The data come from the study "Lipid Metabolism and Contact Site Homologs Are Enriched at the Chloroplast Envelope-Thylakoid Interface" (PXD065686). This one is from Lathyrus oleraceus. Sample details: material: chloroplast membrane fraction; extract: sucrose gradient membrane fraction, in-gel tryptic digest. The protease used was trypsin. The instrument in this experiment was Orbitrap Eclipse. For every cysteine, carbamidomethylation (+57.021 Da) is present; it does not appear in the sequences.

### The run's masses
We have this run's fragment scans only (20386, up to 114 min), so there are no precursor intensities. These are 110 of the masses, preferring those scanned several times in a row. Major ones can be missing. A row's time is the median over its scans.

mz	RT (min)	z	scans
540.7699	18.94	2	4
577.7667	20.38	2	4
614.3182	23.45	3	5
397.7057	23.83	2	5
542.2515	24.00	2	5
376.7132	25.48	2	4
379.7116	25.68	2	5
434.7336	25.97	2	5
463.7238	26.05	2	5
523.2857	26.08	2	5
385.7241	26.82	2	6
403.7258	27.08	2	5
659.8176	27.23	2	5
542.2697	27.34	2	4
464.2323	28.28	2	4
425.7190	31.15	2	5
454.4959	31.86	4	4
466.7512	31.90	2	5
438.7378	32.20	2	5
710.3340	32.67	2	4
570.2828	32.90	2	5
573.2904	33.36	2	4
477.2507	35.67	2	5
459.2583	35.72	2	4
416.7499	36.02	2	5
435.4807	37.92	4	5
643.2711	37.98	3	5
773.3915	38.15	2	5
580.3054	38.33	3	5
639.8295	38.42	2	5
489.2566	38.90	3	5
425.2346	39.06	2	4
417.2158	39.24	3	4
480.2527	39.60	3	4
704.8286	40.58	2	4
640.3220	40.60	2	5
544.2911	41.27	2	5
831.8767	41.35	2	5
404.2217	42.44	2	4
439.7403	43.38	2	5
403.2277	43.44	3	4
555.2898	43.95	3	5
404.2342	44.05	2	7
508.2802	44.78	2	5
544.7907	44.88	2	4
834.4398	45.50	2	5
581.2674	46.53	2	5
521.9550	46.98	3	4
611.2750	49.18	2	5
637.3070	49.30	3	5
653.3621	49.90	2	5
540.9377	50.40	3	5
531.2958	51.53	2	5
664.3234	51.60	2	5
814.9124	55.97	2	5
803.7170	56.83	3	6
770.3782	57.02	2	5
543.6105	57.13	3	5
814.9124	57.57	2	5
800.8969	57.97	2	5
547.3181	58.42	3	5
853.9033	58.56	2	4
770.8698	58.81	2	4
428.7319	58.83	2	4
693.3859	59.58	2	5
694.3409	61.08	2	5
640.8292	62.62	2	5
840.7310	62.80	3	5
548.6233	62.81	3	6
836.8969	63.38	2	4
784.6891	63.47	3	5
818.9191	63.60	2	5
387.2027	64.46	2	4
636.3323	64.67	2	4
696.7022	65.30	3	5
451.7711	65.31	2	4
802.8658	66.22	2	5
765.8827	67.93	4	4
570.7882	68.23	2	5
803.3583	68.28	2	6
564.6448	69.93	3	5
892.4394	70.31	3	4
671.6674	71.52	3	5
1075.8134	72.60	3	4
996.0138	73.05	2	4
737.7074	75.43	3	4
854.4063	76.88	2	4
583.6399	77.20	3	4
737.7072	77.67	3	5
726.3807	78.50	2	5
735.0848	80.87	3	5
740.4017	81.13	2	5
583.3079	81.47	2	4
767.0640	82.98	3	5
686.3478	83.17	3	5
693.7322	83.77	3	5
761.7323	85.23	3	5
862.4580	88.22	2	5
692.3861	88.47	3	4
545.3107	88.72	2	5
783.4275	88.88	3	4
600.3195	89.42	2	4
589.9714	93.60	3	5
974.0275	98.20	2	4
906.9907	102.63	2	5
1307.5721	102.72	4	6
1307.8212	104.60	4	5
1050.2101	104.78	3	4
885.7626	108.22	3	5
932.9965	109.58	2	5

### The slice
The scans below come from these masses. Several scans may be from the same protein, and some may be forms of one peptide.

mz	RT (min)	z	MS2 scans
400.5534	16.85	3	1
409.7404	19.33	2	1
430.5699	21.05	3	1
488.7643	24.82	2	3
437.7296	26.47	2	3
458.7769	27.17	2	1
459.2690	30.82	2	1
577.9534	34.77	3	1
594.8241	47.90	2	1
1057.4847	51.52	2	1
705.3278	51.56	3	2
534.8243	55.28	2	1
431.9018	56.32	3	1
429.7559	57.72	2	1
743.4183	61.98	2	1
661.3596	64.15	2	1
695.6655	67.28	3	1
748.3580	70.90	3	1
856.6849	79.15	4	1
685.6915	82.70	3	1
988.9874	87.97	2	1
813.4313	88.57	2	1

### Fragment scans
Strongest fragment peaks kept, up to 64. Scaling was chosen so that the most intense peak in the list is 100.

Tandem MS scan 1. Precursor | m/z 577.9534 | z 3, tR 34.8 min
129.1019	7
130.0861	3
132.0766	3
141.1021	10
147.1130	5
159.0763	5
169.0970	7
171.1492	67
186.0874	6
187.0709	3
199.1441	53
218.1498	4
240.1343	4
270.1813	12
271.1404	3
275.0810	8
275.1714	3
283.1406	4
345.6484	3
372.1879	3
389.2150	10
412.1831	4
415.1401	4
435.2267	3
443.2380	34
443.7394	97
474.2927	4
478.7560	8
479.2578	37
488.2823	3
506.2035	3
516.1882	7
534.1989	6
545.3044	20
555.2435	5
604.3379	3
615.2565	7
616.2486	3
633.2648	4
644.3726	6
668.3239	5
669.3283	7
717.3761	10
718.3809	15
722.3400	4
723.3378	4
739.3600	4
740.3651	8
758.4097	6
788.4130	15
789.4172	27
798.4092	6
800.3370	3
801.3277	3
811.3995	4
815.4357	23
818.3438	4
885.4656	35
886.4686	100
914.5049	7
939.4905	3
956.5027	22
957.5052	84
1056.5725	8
Labelled peaks: 147.1130 y1, 275.1714 y2, 389.2150 y3, 488.2823 y4, 545.3044 y5, 644.3726 y6, 758.4097 y7, 815.4357 y8, 914.5049 y9, 275.0810 b2, 534.1989 b5, 633.2648 b6, 818.3438 b8, 129.1019 y1-H2O, 130.0861 y1-NH3, 372.1879 y3-NH3, 798.4092 y8-NH3, 415.1401 b4-H2O, 516.1882 b5-H2O, 615.2565 b6-H2O, 800.3370 b8-H2O, 506.2035 a5
Proposed sequence: NCSATVGQVGNVGVNQK
Match confidence: high
Source protein: Large ribosomal subunit protein uL2c (rpl2, P31163)

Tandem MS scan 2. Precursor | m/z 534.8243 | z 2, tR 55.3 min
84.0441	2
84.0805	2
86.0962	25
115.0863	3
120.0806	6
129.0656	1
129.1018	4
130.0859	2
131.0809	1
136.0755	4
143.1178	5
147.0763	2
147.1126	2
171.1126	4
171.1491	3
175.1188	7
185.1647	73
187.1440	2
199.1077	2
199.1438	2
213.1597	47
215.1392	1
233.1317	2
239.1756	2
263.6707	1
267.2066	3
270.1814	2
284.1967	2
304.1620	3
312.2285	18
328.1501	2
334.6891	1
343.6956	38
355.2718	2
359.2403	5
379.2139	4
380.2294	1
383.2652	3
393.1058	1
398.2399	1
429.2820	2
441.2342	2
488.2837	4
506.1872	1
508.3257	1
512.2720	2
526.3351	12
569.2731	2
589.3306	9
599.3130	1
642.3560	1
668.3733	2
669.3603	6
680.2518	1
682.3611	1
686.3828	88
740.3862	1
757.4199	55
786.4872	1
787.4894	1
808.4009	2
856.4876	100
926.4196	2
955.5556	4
Labelled peaks: 175.1188 y1, 359.2403 y3, 488.2837 y4, 589.3306 y5, 686.3828 y6, 343.6956 y6^2+, 757.4199 y7, 379.2139 y7^2+, 856.4876 y8, 955.5556 y9, 213.1597 b2, 312.2285 b3, 383.2652 b4, 668.3733 y6-H2O, 669.3603 y6-NH3, 334.6891 y6-H2O^2+, 185.1647 a2, 355.2718 a4, 143.1178 internal VA-CO, 171.1126 internal VA, 171.1491 internal VV-CO, 199.1077 internal PT, 199.1438 internal VV, 270.1814 internal VVA, 328.1501 internal PTE, 441.2342 internal PTEL, 512.2720 internal PTELA, 84.0441 imm(E-H2O), 86.0962 imm(L/I)
Proposed sequence: LVVAPTELAR
Match confidence: high
Source protein: ATP-dependent zinc metalloprotease FTSH 9 (KIW84_054568, A0A9D4WTE8)

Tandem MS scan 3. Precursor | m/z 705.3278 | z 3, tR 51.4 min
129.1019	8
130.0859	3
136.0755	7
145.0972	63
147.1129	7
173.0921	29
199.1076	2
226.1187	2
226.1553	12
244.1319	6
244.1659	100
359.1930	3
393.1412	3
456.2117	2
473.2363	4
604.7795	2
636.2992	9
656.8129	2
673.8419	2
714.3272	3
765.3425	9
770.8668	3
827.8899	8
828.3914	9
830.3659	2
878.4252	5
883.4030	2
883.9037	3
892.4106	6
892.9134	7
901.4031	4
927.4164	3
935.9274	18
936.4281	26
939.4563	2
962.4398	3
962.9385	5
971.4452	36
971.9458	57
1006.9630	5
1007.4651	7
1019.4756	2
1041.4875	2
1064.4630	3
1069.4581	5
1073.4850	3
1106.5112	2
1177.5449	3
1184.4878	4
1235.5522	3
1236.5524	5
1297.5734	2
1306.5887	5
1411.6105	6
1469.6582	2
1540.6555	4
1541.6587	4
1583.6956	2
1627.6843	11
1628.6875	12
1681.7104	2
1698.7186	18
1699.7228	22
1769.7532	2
Labelled peaks: 147.1129 y1, 244.1659 y2, 359.1930 y3, 473.2363 y4, 636.2992 y5, 765.3425 y6, 878.4252 y7, 1041.4875 y8, 656.8129 y10^2+, 714.3272 y11^2+, 770.8668 y12^2+, 827.8899 y13^2+, 892.4106 y14^2+, 935.9274 y15^2+, 971.4452 y16^2+, 1006.9630 y17^2+, 173.0921 b2, 244.1319 b3, 1073.4850 b10, 1236.5524 b11, 129.1019 y1-H2O, 130.0859 y1-NH3, 226.1553 y2-H2O, 456.2117 y4-NH3, 883.4030 y14-H2O^2+, 883.9037 y14-NH3^2+, 927.4164 y15-NH3^2+, 962.4398 y16-H2O^2+, 962.9385 y16-NH3^2+, 226.1187 b3-H2O, 145.0972 a2, 393.1412 internal YND, 136.0755 imm(Y), 828.3914 y13^2+ isotope, 892.9134 y14^2+ isotope, 936.4281 y15^2+ isotope, 971.9458 y16^2+ isotope, 1007.4651 y17^2+ isotope
Proposed sequence: TAASENIDRDYLEYNDPK
Match confidence: high
Source protein: Light-regulated protein (KIW84_033132, A0A9D5AXL3)

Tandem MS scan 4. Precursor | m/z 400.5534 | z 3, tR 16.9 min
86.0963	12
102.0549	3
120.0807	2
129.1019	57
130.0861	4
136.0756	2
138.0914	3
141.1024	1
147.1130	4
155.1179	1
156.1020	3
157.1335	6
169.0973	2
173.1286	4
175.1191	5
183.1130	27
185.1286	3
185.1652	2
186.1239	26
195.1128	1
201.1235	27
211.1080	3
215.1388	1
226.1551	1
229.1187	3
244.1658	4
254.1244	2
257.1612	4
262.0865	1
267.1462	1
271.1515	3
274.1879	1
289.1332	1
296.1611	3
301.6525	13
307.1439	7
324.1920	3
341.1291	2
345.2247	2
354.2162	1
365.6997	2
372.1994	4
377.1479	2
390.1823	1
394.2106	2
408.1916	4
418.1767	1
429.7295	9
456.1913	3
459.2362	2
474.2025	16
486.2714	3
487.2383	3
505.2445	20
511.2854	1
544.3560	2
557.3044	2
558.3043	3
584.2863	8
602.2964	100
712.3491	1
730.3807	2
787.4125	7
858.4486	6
Labelled peaks: 147.1130 y1, 307.1439 y2, 408.1916 y3, 505.2445 y4, 602.2964 y5, 301.6525 y5^2+, 365.6997 y6^2+, 787.4125 y7, 394.2106 y7^2+, 858.4486 y8, 429.7295 y8^2+, 486.2714 y9^2+, 229.1187 b2, 129.1019 y1-H2O, 130.0861 y1-NH3, 289.1332 y2-H2O, 390.1823 y3-H2O, 487.2383 y4-H2O, 584.2863 y5-H2O, 211.1080 b2-H2O, 324.1920 b3-H2O, 102.0549 a1, 201.1235 a2, 157.1335 internal LA-CO, 185.1286 internal LA, 186.1239 internal GK, 195.1128 internal PP, 226.1551 internal KP, 257.1612 internal AGK, 262.0865 internal TC, 296.1611 internal PPT, 354.2162 internal AGKP, 456.1913 internal PPTC, 86.0963 imm(L/I)
Proposed sequence: EVLAGKPPTCK
Match confidence: high
Source protein: aspartate-semialdehyde dehydrogenase (KIW84_070154, A0A9D4VFF3)

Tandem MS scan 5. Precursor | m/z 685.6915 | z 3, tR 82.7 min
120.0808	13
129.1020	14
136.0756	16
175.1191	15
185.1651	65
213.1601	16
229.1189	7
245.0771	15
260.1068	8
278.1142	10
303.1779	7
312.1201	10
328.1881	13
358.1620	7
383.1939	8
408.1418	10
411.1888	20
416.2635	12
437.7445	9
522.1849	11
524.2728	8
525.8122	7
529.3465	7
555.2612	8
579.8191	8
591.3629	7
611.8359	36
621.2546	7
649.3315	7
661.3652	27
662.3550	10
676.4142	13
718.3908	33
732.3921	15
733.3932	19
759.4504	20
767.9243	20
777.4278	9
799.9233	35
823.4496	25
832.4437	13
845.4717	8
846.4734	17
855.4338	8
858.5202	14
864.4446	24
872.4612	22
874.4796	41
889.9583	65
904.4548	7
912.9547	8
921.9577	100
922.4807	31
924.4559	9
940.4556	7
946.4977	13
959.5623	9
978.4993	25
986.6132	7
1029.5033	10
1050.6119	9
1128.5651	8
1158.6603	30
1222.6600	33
Labelled peaks: 175.1191 y1, 303.1779 y2, 416.2635 y3, 529.3465 y4, 676.4142 y5, 823.4496 y6, 1050.6119 y8, 525.8122 y8^2+, 1222.6600 y10, 611.8359 y10^2+, 661.3652 y11^2+, 718.3908 y12^2+, 799.9233 y13^2+, 864.4446 y14^2+, 921.9577 y15^2+, 978.4993 y16^2+, 213.1601 b2, 328.1881 b3, 759.4504 y6-CH4SO, 858.5202 y7-CH4SO, 986.6132 y8-CH4SO, 1158.6603 y10-CH4SO, 767.9243 y13-CH4SO^2+, 832.4437 y14-CH4SO^2+, 855.4338 y14-H2O^2+, 889.9583 y15-CH4SO^2+, 912.9547 y15-H2O^2+, 946.4977 y16-CH4SO^2+, 185.1651 a2, 229.1189 internal LD, 245.0771 internal DE, 278.1142 internal YN, 358.1620 internal LDE, 408.1418 internal DEY, 522.1849 internal DEYN, 120.0808 imm(F), 136.0756 imm(Y)
Proposed sequence: VLDEYNVGDKVM(ox)FLIQR
Match confidence: high
Source protein: Protease Do-like 8 (KIW84_011892, A0A9D5BG97)

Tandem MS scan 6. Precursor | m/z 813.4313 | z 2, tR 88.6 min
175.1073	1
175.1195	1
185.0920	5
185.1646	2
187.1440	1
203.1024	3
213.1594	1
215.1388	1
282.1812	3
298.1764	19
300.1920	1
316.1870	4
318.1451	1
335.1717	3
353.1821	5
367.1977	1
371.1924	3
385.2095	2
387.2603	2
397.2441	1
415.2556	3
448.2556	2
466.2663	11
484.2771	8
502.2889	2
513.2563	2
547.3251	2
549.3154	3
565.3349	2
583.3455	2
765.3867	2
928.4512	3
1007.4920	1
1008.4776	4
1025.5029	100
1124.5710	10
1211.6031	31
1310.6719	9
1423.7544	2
Labelled peaks: 175.1195 y1, 549.3154 y4, 765.3867 y6, 928.4512 y7, 1025.5029 y8, 513.2563 y8^2+, 1124.5710 y9, 1211.6031 y10, 1310.6719 y11, 1423.7544 y12, 203.1024 b2, 316.1870 b3, 415.2556 b4, 502.2889 b5, 1007.4920 y8-H2O, 1008.4776 y8-NH3, 185.0920 b2-H2O, 298.1764 b3-H2O, 397.2441 b4-H2O, 484.2771 b5-H2O, 583.3455 b6-H2O, 175.1073 a2, 387.2603 a4, 185.1646 internal LV-CO, 187.1440 internal TL-CO, 213.1594 internal LV, 215.1388 internal TL, 282.1812 internal LVS-H2O, 300.1920 internal LVS
Proposed sequence: TTLVSVPYSEFLNR
Match confidence: high
Source protein: ATP-dependent zinc metalloprotease FTSH 9 (KIW84_054568, A0A9D4WTE8)

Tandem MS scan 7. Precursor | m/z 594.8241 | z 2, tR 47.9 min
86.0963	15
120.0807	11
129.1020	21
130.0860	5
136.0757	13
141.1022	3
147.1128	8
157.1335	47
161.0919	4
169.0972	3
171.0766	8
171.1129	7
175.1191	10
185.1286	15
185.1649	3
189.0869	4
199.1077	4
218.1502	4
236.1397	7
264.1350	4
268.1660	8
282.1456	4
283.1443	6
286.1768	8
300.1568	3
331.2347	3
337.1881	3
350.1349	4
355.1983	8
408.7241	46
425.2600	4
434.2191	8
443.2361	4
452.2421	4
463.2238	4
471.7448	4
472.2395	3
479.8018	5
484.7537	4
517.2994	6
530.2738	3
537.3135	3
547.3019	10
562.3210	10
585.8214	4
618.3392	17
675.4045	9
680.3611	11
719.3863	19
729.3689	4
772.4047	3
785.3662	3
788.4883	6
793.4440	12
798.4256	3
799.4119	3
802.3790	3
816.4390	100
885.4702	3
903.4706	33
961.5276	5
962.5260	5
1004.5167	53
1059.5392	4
Labelled peaks: 175.1191 y1, 434.2191 y3, 547.3019 y4, 618.3392 y5, 719.3863 y6, 816.4390 y7, 408.7241 y7^2+, 903.4706 y8, 452.2421 y8^2+, 1004.5167 y9, 185.1286 b2, 286.1768 b3, 530.2738 y4-NH3, 798.4256 y7-H2O, 799.4119 y7-NH3, 443.2361 y8-H2O^2+, 268.1660 b3-H2O, 355.1983 b4-H2O, 157.1335 a2, 585.8214 p-H2O^2+, 161.0919 internal TS-CO, 171.0766 internal TS-H2O, 171.1129 internal PT-CO, 189.0869 internal TS, 199.1077 internal PT, 86.0963 imm(L/I)
Proposed sequence: AITSPTAICVR
Match confidence: high
Source protein: Red chlorophyll catabolite reductase (KIW84_020171, A0A9D4Y5M4)

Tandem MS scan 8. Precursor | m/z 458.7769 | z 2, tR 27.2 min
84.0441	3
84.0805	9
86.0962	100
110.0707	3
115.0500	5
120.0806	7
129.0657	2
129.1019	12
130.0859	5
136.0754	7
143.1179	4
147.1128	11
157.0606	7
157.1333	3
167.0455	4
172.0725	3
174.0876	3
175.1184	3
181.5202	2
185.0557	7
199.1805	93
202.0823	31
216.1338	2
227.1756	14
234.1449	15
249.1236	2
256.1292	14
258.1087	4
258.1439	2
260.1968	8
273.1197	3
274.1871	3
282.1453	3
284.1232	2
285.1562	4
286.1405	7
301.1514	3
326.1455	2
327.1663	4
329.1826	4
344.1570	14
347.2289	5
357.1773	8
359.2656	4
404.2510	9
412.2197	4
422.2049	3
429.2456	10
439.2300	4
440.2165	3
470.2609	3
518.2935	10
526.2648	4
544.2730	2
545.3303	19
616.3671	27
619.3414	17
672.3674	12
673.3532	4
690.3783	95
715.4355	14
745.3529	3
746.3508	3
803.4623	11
Labelled peaks: 147.1128 y1, 234.1449 y2, 347.2289 y3, 404.2510 y4, 518.2935 y5, 619.3414 y6, 690.3783 y7, 803.4623 y8, 227.1756 b2, 129.1019 y1-H2O, 130.0859 y1-NH3, 216.1338 y2-H2O, 672.3674 y7-H2O, 673.3532 y7-NH3, 199.1805 a2, 172.0725 internal NG, 258.1439 internal GLS, 273.1197 internal TNG, 285.1562 internal NGL, 344.1570 internal ATNG, 84.0805 imm(K-NH3), 86.0962 imm(L/I)
Proposed sequence: LIATNGLSK
Match confidence: high
Source protein: Sodium-dependent phosphate transport protein 1 (KIW84_054562, A0A9D5AK93)

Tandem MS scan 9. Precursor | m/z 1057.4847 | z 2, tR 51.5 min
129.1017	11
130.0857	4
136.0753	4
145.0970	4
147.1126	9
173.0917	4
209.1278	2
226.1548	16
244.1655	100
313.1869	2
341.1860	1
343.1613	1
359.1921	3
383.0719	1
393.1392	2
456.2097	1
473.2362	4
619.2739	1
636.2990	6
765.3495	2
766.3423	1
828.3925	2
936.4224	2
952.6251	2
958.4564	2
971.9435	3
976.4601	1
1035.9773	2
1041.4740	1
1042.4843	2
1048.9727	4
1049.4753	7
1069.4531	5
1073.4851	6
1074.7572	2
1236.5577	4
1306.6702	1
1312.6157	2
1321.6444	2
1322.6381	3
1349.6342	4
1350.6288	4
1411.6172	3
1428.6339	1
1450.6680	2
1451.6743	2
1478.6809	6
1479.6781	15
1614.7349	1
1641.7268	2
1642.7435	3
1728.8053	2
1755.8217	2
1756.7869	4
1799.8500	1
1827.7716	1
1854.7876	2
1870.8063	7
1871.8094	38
The same neutral mass as scan 3, at another charge and at about the same time. Recurring here: that scan's b2, b10, b11, y1, y2, y3, y4 and y5.
Labelled peaks: 147.1126 y1, 244.1655 y2, 359.1921 y3, 473.2362 y4, 636.2990 y5, 1312.6157 y10, 173.0917 b2, 958.4564 b9, 1073.4851 b10, 1236.5577 b11, 1349.6342 b12, 1478.6809 b13, 1641.7268 b14, 1870.8063 b16, 129.1017 y1-H2O, 130.0857 y1-NH3, 226.1548 y2-H2O, 341.1860 y3-H2O, 456.2097 y4-NH3, 619.2739 y5-NH3, 145.0970 a2, 1321.6444 a12, 1048.9727 p-NH3^2+, 343.1613 internal NID, 393.1392 internal YND, 136.0753 imm(Y), 1049.4753 p-NH3^2+ isotope, 1322.6381 a12 isotope, 1350.6288 b12 isotope, 1642.7435 b14 isotope
Proposed sequence: TAASENIDRDYLEYNDPK
Match confidence: high
Source protein: Light-regulated protein (KIW84_033132, A0A9D5AXL3)

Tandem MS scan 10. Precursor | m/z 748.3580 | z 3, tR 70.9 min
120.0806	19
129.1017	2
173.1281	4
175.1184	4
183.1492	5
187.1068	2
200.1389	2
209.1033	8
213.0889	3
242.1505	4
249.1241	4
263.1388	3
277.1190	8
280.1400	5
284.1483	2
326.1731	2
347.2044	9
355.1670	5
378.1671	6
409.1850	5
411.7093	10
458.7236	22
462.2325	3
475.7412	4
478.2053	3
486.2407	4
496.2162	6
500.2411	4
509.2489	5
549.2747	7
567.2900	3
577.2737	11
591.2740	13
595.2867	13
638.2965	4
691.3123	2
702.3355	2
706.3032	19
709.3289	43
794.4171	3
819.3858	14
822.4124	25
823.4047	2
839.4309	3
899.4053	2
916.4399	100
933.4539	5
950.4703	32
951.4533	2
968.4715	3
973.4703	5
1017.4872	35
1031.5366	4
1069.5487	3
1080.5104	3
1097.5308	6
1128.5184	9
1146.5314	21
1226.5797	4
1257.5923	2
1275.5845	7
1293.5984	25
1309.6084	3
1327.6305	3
Labelled peaks: 175.1184 y1, 347.2044 y3, 462.2325 y4, 591.2740 y5, 706.3032 y6, 819.3858 y7, 916.4399 y8, 458.7236 y8^2+, 1017.4872 y9, 509.2489 y9^2+, 1146.5314 y10, 1293.5984 y11, 209.1033 b2, 280.1400 b3, 409.1850 b4, 496.2162 b5, 595.2867 b6, 709.3289 b7, 355.1670 b7^2+, 822.4124 b8, 411.7093 b8^2+, 950.4703 b9, 475.7412 b9^2+, 1097.5308 b10, 549.2747 b10^2+, 1226.5797 b11, 1327.6305 b12, 899.4053 y8-NH3, 500.2411 y9-H2O^2+, 1128.5184 y10-H2O, 1275.5845 y11-H2O, 638.2965 y11-H2O^2+, 973.4703 y17-H2O^2+, 478.2053 b5-H2O, 577.2737 b6-H2O, 691.3123 b7-H2O, 1080.5104 b10-NH3, 1309.6084 b12-H2O, 567.2900 a6, 794.4171 a8, 1069.5487 a10, 187.1068 internal SV, 242.1505 internal LQ, 249.1241 internal FE-CO, 277.1190 internal FE, 326.1731 internal PLD, 378.1671 internal FET, 120.0806 imm(F)
Proposed sequence: AHAESVNLQFETPLDEDTAR
Match confidence: high
Source protein: aspartate-semialdehyde dehydrogenase (KIW84_070154, A0A9D4VFF3)

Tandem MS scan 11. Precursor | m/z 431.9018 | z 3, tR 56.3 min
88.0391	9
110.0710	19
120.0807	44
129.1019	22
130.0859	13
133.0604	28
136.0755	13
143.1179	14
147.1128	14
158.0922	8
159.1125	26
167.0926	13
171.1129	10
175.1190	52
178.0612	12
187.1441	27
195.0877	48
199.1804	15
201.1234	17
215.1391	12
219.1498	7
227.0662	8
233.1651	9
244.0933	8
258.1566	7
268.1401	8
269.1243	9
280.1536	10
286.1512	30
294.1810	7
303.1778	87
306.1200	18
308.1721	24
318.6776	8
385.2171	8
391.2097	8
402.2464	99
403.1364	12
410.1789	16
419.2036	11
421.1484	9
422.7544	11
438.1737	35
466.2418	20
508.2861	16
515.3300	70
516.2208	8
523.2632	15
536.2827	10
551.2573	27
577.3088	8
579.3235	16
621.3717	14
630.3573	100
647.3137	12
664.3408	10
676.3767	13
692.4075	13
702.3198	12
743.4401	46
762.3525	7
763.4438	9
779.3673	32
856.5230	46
Labelled peaks: 175.1190 y1, 303.1778 y2, 402.2464 y3, 515.3300 y4, 630.3573 y5, 743.4401 y6, 856.5230 y7, 244.0933 b2, 438.1737 b4, 551.2573 b5, 664.3408 b6, 779.3673 b7, 158.0922 y1-NH3, 286.1512 y2-NH3, 385.2171 y3-NH3, 227.0662 b2-NH3, 421.1484 b4-NH3, 647.3137 b6-NH3, 88.0391 a1, 410.1789 a4, 523.2632 a5, 167.0926 internal GH-CO, 195.0877 internal GH, 308.1721 internal GHL, 110.0710 imm(H)
Proposed sequence: DQGHLIDLVQR
Match confidence: high
Source protein: ATP-dependent zinc metalloprotease FTSH 9 (KIW84_054568, A0A9D4WTE8)

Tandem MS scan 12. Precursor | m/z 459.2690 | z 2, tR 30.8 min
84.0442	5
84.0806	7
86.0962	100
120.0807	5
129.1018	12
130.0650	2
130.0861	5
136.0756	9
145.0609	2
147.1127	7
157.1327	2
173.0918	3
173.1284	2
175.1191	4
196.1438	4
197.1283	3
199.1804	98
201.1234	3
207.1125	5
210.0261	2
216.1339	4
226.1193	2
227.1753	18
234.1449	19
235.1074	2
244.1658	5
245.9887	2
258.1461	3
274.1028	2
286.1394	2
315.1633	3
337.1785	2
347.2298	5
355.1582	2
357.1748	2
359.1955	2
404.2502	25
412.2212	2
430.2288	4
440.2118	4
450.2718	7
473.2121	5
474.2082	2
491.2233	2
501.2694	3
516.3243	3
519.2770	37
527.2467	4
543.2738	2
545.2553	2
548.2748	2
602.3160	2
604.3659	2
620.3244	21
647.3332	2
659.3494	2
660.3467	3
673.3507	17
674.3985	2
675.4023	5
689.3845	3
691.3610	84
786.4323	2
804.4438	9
Compared with scan 8, this peptide measures about 0.98 Da heavier. Shared peaks include scan 8's b2, y1, y2, y3 and y4. Shifted by that mass: that scan's y5 to 519.2770, y6 to 620.3244, y7 to 691.3610, y8 to 804.4438.
Labelled peaks: 147.1127 y1, 234.1449 y2, 347.2298 y3, 404.2502 y4, 519.2770 y5, 620.3244 y6, 691.3610 y7, 804.4438 y8, 227.1753 b2, 129.1018 y1-H2O, 130.0861 y1-NH3, 216.1339 y2-H2O, 501.2694 y5-H2O, 602.3160 y6-H2O, 673.3507 y7-H2O, 337.1785 y7-H2O^2+, 786.4323 y8-H2O, 199.1804 a2, 173.0918 internal AT, 173.1284 internal LS-CO, 201.1234 internal LS, 258.1461 internal GLS, 274.1028 internal TN(deam)G, 286.1394 internal N(deam)GL, 84.0806 imm(K-NH3), 86.0962 imm(L/I)
Proposed sequence: LIATN(deam)GLSK
Match confidence: high
Source protein: Sodium-dependent phosphate transport protein 1 (KIW84_054562, A0A9D5AK93)

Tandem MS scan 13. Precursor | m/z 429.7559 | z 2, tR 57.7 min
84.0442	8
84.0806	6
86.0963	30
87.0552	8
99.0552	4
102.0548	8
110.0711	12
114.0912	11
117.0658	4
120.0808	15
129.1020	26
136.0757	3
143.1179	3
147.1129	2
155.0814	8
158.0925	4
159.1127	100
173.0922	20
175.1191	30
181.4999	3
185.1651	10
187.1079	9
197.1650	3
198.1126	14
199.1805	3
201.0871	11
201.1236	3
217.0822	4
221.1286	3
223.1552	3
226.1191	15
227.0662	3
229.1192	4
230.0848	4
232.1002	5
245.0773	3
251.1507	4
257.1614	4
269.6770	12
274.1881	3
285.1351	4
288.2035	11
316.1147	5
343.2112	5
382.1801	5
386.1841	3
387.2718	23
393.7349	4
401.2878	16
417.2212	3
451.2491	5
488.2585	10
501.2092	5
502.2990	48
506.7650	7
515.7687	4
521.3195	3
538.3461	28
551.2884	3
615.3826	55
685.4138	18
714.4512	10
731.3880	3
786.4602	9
Labelled peaks: 175.1191 y1, 288.2035 y2, 387.2718 y3, 502.2990 y4, 615.3826 y5, 158.0925 y1-NH3, 226.1191 b2-H2O, 84.0806 imm(K-NH3), 86.0963 imm(L/I)
Proposed sequence: KDLDVLR
Match confidence: fairly high
Other candidates: GSLVDVIR - very low
Source protein: Uncharacterized protein (KIW84_063058, A0A9D5A943)
Likely also present: SVAEDTFHIIR [z=3] - 187.1079 b2, 401.2878 y3, 538.3461 y4, 685.4138 y5, 786.4602 y6

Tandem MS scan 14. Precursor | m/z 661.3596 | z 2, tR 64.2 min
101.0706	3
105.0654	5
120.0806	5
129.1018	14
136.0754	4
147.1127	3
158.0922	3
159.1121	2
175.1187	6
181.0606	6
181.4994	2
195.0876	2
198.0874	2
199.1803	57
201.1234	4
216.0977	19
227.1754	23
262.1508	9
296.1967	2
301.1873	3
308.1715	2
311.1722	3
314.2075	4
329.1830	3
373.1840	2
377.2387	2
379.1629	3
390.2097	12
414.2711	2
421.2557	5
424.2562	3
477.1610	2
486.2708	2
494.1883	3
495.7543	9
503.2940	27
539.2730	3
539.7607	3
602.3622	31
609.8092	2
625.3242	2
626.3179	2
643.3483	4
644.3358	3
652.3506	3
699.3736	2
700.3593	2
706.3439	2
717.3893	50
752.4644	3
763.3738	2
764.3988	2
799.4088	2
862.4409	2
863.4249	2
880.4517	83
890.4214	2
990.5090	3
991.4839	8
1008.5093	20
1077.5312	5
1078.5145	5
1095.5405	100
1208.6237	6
Labelled peaks: 175.1187 y1, 262.1508 y2, 390.2097 y3, 503.2940 y4, 602.3622 y5, 717.3893 y6, 880.4517 y7, 1008.5093 y8, 1095.5405 y9, 1208.6237 y10, 227.1754 b2, 314.2075 b3, 158.0922 y1-NH3, 373.1840 y3-NH3, 486.2708 y4-NH3, 699.3736 y6-H2O, 700.3593 y6-NH3, 862.4409 y7-H2O, 863.4249 y7-NH3, 990.5090 y8-H2O, 991.4839 y8-NH3, 495.7543 y8-H2O^2+, 1077.5312 y9-H2O, 1078.5145 y9-NH3, 539.2730 y9-H2O^2+, 539.7607 y9-NH3^2+, 296.1967 b3-H2O, 424.2562 b4-H2O, 199.1803 a2, 652.3506 p-H2O^2+, 198.0874 internal SQ-H2O, 201.1234 internal LS, 216.0977 internal SQ, 311.1722 internal LSQ-H2O, 329.1830 internal LSQ, 379.1629 internal SQY, 494.1883 internal SQYD, 101.0706 imm(Q), 136.0754 imm(Y)
Proposed sequence: LLSQYDVLQSR
Match confidence: high
Source protein: Pentatricopeptide repeat-containing protein (KIW84_070720, A0A9D4VGT8)

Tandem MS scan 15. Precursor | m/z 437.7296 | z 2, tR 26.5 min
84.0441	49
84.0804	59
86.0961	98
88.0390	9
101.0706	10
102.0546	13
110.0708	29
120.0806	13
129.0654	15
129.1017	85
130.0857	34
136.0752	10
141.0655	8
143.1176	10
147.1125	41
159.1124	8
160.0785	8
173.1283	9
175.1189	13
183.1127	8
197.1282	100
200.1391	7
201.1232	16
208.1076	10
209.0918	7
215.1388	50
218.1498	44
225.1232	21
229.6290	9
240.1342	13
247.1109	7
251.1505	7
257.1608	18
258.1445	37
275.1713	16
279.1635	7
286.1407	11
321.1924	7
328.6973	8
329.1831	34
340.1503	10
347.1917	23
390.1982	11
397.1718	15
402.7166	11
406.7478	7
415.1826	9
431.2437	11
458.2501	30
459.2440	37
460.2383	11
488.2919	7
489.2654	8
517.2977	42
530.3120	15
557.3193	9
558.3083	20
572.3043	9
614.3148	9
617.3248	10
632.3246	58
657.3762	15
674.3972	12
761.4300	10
Labelled peaks: 147.1125 y1, 218.1498 y2, 347.1917 y3, 517.2977 y5, 632.3246 y6, 415.1826 b4, 129.1017 y1-H2O, 130.0857 y1-NH3, 200.1391 y2-H2O, 201.1232 y2-NH3, 329.1831 y3-H2O, 614.3148 y6-H2O, 225.1232 b2-H2O, 340.1503 b3-H2O, 397.1718 b4-H2O, 102.0546 a1, 215.1388 a2, 286.1407 internal LDG, 84.0441 imm(E-H2O), 84.0804 imm(K-NH3), 86.0961 imm(L/I), 88.0390 imm(D)
Proposed sequence: ELDGLEAK
Match confidence: high
Source protein: argininosuccinate synthase (KIW84_042023, A0A9D4XBQ5)

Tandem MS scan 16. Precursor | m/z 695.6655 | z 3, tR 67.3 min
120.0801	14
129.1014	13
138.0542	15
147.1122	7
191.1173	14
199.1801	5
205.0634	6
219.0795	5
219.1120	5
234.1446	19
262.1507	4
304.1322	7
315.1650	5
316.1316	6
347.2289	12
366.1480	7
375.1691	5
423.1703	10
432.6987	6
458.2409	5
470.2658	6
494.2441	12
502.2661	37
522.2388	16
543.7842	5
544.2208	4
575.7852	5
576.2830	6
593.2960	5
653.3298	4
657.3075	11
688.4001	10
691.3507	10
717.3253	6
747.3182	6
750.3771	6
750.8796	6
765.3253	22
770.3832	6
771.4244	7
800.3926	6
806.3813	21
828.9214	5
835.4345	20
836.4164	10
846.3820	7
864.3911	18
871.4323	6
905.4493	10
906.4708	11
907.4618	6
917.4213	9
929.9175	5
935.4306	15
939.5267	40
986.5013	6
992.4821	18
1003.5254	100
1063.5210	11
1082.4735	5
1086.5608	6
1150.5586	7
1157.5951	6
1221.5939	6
Labelled peaks: 147.1122 y1, 234.1446 y2, 347.2289 y3, 688.4001 y6, 1150.5586 y10, 575.7852 y10^2+, 1221.5939 y11, 219.1120 b2, 366.1480 b3, 423.1703 b4, 522.2388 b5, 765.3253 b8, 864.3911 b9, 935.4306 b10, 129.1014 y1-H2O, 905.4493 y8-NH3, 458.2409 b5-CH4SO, 747.3182 b8-H2O, 800.3926 b9-CH4SO, 846.3820 b9-H2O, 871.4323 b10-CH4SO, 917.4213 b10-H2O, 191.1173 a2, 494.2441 a5, 304.1322 internal M(ox)GV, 120.0801 imm(F), 576.2830 y10^2+ isotope
Proposed sequence: AFM(ox)GVGEGVAMPAM(diox)NNILSK
Match confidence: medium
Other candidates: AFM(ox)GVGEGVAM(diox)PAMNNILSK - very low
Source protein: Sodium-dependent phosphate transport protein 1 (KIW84_054562, A0A9D5AK93)

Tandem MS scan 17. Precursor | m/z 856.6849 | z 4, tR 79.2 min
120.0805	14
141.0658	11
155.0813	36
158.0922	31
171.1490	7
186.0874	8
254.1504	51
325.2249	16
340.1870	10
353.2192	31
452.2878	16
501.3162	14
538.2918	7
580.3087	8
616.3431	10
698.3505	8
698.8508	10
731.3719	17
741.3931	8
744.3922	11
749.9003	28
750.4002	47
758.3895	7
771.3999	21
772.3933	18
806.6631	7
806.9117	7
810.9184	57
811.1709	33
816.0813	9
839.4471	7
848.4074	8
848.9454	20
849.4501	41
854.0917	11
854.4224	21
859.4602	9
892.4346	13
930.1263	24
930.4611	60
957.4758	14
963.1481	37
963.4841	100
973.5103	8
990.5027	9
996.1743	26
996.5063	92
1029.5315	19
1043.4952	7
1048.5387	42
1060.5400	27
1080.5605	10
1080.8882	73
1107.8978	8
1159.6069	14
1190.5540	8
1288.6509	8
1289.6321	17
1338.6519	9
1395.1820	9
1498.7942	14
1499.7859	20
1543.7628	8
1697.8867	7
Labelled peaks: 501.3162 y5, 616.3431 y6, 731.3719 y7, 859.4602 y8, 973.5103 y9, 1060.5400 y10, 1159.6069 y11, 580.3087 y11^2+, 1288.6509 y12, 1498.7942 y14, 749.9003 y14^2+, 848.9454 y16^2+, 186.0874 b2, 963.4841 b18^2+, 741.3931 y14-NH3^2+, 158.0922 a2, 254.1504 internal PGV, 340.1870 internal PLE, 353.2192 internal PGVV, 452.2878 internal PGVVV, 538.2918 internal PTPLE, 120.0805 imm(F), 750.4002 y14^2+ isotope, 1499.7859 y14 isotope
Proposed sequence: NAPGVVVIDDRESNNFPTPLEVSNKDDVAVGR
Match confidence: fairly high
Source protein: aspartate-semialdehyde dehydrogenase (KIW84_070154, A0A9D4VFF3)

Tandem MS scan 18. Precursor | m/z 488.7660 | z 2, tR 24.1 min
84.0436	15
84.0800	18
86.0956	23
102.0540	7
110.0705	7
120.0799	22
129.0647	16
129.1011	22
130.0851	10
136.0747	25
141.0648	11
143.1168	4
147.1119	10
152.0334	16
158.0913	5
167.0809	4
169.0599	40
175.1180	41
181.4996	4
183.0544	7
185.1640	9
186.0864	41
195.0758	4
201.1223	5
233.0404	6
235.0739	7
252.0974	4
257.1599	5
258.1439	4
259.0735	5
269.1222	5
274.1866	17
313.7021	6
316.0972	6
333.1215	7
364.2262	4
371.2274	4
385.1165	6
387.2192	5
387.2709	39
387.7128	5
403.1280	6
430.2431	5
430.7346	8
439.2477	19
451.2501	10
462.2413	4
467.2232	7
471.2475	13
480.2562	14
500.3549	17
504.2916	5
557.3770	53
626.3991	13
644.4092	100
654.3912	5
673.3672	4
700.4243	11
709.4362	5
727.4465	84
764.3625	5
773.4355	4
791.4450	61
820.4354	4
Labelled peaks: 175.1180 y1, 274.1866 y2, 387.2709 y3, 500.3549 y4, 557.3770 y5, 644.4092 y6, 791.4450 y7, 186.0864 b2, 333.1215 b3, 257.1599 y2-NH3, 626.3991 y6-H2O, 313.7021 y6-H2O^2+, 727.4465 y7-CH4SO, 773.4355 y7-H2O, 387.2192 y7-H2O^2+, 387.7128 y7-NH3^2+, 451.2501 y8-H2O^2+, 169.0599 b2-NH3, 269.1222 b3-CH4SO, 316.0972 b3-NH3, 403.1280 b4-NH3, 158.0913 a2, 480.2562 p-NH3^2+, 235.0739 internal M(ox)S, 258.1439 internal SGI, 371.2274 internal SGIL, 84.0436 imm(Q-NH3), 86.0956 imm(L/I)
Proposed sequence: GQM(ox)SGILVR
Match confidence: high
Source protein: Thioredoxin reductase (KIW84_062791, A0A9D4W9B3)

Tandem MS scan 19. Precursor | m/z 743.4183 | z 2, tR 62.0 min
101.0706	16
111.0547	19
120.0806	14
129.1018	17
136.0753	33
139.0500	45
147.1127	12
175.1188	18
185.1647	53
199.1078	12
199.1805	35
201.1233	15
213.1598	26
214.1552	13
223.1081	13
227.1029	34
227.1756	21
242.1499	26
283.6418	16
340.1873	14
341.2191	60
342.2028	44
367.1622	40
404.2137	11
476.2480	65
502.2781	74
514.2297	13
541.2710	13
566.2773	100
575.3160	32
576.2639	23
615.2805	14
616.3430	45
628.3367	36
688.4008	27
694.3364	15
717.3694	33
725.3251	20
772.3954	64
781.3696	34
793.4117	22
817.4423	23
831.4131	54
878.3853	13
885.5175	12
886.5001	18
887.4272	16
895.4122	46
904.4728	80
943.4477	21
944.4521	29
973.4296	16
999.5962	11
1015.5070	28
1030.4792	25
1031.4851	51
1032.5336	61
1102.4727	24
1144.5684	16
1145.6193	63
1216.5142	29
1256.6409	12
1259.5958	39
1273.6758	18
Labelled peaks: 147.1127 y1, 476.2480 y5, 575.3160 y6, 688.4008 y7, 817.4423 y8, 904.4728 y9, 1032.5336 y10, 1145.6193 y11, 1273.6758 y12, 213.1598 b2, 341.2191 b3, 129.1018 y1-H2O, 1015.5070 y10-NH3, 1256.6409 y12-NH3, 628.3367 y12-H2O^2+, 185.1647 a2, 101.0706 imm(Q)
Proposed sequence: VIQLQSELVGNASK
Match confidence: high
Source protein: THAP4-like heme-binding domain-containing protein (KIW84_061292, A0A9D5A6L1)
Likely also present: ILDLSGNPVGDEGAK [z=2] - 227.1756 b2, 342.2028 b3, 404.2137 y4, 576.2639 y6, 943.4477 y10, 1030.4792 y11

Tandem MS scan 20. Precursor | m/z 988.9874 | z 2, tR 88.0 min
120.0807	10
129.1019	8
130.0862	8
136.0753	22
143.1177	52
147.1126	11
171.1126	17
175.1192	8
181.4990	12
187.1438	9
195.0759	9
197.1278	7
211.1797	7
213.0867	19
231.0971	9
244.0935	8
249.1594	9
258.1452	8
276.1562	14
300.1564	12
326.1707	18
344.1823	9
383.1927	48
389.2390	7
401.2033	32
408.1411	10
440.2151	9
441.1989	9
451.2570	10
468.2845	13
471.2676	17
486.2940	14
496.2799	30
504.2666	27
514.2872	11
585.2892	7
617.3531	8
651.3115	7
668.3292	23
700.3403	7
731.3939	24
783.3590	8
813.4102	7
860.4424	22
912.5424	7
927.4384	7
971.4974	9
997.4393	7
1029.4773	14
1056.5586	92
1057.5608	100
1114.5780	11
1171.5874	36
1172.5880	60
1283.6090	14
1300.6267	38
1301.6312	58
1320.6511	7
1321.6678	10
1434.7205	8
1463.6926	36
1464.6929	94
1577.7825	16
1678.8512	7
Labelled peaks: 147.1126 y1, 276.1562 y2, 389.2390 y3, 504.2666 y4, 617.3531 y5, 731.3939 y6, 860.4424 y7, 1056.5586 y9, 1171.5874 y10, 1300.6267 y11, 1463.6926 y12, 171.1126 b2, 300.1564 b3, 401.2033 b4, 514.2872 b5, 129.1019 y1-H2O, 130.0862 y1-NH3, 258.1452 y2-H2O, 1283.6090 y11-NH3, 383.1927 b4-H2O, 496.2799 b5-H2O, 143.1177 a2, 486.2940 a5, 197.1278 internal PV, 213.0867 internal DP, 231.0971 internal ET, 244.0935 internal EN, 326.1707 internal PVE, 344.1823 internal IET, 408.1411 internal YED, 440.2151 internal PVEN, 441.1989 internal EDPV, 668.3292 internal PVENID, 136.0753 imm(Y), 1057.5608 y9 isotope, 1301.6312 y11 isotope
Proposed sequence: GIETLYEDPVENIDIEK
Match confidence: high
Source protein: monodehydroascorbate reductase (NADH) (KIW84_070820, A0A9D4ZSE2)

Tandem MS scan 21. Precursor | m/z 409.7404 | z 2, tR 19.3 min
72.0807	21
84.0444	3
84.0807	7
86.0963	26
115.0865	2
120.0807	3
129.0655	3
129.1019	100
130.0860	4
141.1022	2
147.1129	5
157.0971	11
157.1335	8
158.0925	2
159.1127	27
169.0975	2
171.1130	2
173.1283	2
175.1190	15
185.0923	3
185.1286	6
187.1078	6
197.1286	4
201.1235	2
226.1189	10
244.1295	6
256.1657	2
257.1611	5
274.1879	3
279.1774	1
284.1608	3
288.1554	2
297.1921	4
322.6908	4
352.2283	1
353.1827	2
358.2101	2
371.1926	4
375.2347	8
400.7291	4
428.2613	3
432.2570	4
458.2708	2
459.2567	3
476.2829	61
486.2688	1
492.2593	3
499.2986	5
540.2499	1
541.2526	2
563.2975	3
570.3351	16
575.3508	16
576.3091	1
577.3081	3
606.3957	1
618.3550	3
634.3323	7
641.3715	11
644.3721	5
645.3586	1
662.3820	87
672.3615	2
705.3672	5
Labelled peaks: 175.1190 y1, 274.1879 y2, 375.2347 y3, 476.2829 y4, 575.3508 y5, 662.3820 y6, 157.0971 b2, 244.1295 b3, 158.0925 y1-NH3, 257.1611 y2-NH3, 358.2101 y3-NH3, 458.2708 y4-H2O, 459.2567 y4-NH3, 279.1774 y5-H2O^2+, 645.3586 y6-NH3, 322.6908 y6-H2O^2+, 226.1189 b3-H2O, 129.1019 a2, 159.1127 internal VS-CO, 169.0975 internal VS-H2O, 173.1283 internal VT-CO, 187.1078 internal VS, 201.1235 internal VT, 288.1554 internal SVT, 72.0807 imm(V)
Proposed sequence: GVSVTTVR
Match confidence: high
Source protein: Sodium-dependent phosphate transport protein 1 (KIW84_054562, A0A9D5AK93)
Likely also present: IAAALM(ox)GR [z=2] - 185.1286 b2, 256.1657 b3, 492.2593 y4, 563.2975 y5, 634.3323 y6, 705.3672 y7

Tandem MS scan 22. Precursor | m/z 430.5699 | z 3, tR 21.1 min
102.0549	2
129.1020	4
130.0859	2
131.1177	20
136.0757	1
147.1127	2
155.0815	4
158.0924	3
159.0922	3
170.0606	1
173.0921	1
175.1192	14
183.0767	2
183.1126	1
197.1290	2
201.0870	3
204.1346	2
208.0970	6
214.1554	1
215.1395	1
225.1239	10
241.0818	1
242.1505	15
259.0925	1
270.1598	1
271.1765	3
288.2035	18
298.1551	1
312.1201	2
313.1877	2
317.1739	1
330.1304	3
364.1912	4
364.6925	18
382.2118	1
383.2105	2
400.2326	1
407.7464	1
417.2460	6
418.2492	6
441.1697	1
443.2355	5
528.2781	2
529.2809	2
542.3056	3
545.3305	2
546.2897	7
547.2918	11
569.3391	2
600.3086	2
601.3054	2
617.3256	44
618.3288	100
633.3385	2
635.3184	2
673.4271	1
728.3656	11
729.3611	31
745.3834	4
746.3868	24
Labelled peaks: no ion series assigned
Proposed sequence: unknown
Seems to contain ions of: LQAEELR [z=2] - 175.1192 y1, 242.1505 b2, 288.2035 y2, 313.1877 b3, 417.2460 y3, 546.2897 y4, 617.3256 y5, 745.3834 y6

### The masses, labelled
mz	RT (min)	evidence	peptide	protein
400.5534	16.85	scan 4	EVLAGKPPTCK	aspartate-semialdehyde dehydrogenase (A0A9D4VFF3)
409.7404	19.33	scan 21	GVSVTTVR	Sodium-dependent phosphate transport protein 1 (A0A9D5AK93)
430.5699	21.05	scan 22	unknown	-
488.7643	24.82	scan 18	GQM(ox)SGILVR	Thioredoxin reductase (A0A9D4W9B3)
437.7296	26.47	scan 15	ELDGLEAK	argininosuccinate synthase (A0A9D4XBQ5)
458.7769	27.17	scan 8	LIATNGLSK	Sodium-dependent phosphate transport protein 1 (A0A9D5AK93)
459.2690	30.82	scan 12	LIATN(deam)GLSK	Sodium-dependent phosphate transport protein 1 (A0A9D5AK93)
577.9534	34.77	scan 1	NCSATVGQVGNVGVNQK	rpl2
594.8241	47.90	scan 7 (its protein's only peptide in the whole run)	AITSPTAICVR	Red chlorophyll catabolite reductase (A0A9D4Y5M4) (rests on one peptide)
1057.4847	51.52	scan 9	TAASENIDRDYLEYNDPK	Light-regulated protein (A0A9D5AXL3)
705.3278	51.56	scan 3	TAASENIDRDYLEYNDPK	Light-regulated protein (A0A9D5AXL3)
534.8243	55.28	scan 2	LVVAPTELAR	ATP-dependent zinc metalloprotease FTSH 9 (A0A9D4WTE8)
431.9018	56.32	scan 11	DQGHLIDLVQR	ATP-dependent zinc metalloprotease FTSH 9 (A0A9D4WTE8)
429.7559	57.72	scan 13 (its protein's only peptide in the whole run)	KDLDVLR	Uncharacterized protein (A0A9D5A943) (rests on one peptide)
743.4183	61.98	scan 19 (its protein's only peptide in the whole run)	VIQLQSELVGNASK	THAP4-like heme-binding domain-containing protein (A0A9D5A6L1) (rests on one peptide)
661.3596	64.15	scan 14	LLSQYDVLQSR	Pentatricopeptide repeat-containing protein (A0A9D4VGT8)
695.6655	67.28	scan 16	AFM(ox)GVGEGVAMPAM(diox)NNILSK (site uncertain)	Sodium-dependent phosphate transport protein 1 (A0A9D5AK93)
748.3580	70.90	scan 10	AHAESVNLQFETPLDEDTAR	aspartate-semialdehyde dehydrogenase (A0A9D4VFF3)
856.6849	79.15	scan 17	NAPGVVVIDDRESNNFPTPLEVSNKDDVAVGR	aspartate-semialdehyde dehydrogenase (A0A9D4VFF3)
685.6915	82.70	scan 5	VLDEYNVGDKVM(ox)FLIQR	Protease Do-like 8 (A0A9D5BG97)
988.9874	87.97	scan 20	GIETLYEDPVENIDIEK	monodehydroascorbate reductase (NADH) (A0A9D4ZSE2)
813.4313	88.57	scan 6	TTLVSVPYSEFLNR	ATP-dependent zinc metalloprotease FTSH 9 (A0A9D4WTE8)

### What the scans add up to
- Scans 2, 6 and 11: 3 peptides of ATP-dependent zinc metalloprotease FTSH 9 (KIW84_054568, A0A9D4WTE8). These scans cover residues 158-171, 705-715 and 763-772 of its 802 residues.
- Scans 4, 10 and 17: 3 peptides of aspartate-semialdehyde dehydrogenase (KIW84_070154, A0A9D4VFF3). These scans cover residues 218-228, 284-303 and 308-339 of its 377 residues.
- Scans 8, 12, 16 and 21: 3 peptides of Sodium-dependent phosphate transport protein 1 (KIW84_054562, A0A9D5AK93). These scans cover residues 200-219, 296-304 and 386-393 of its 510 residues.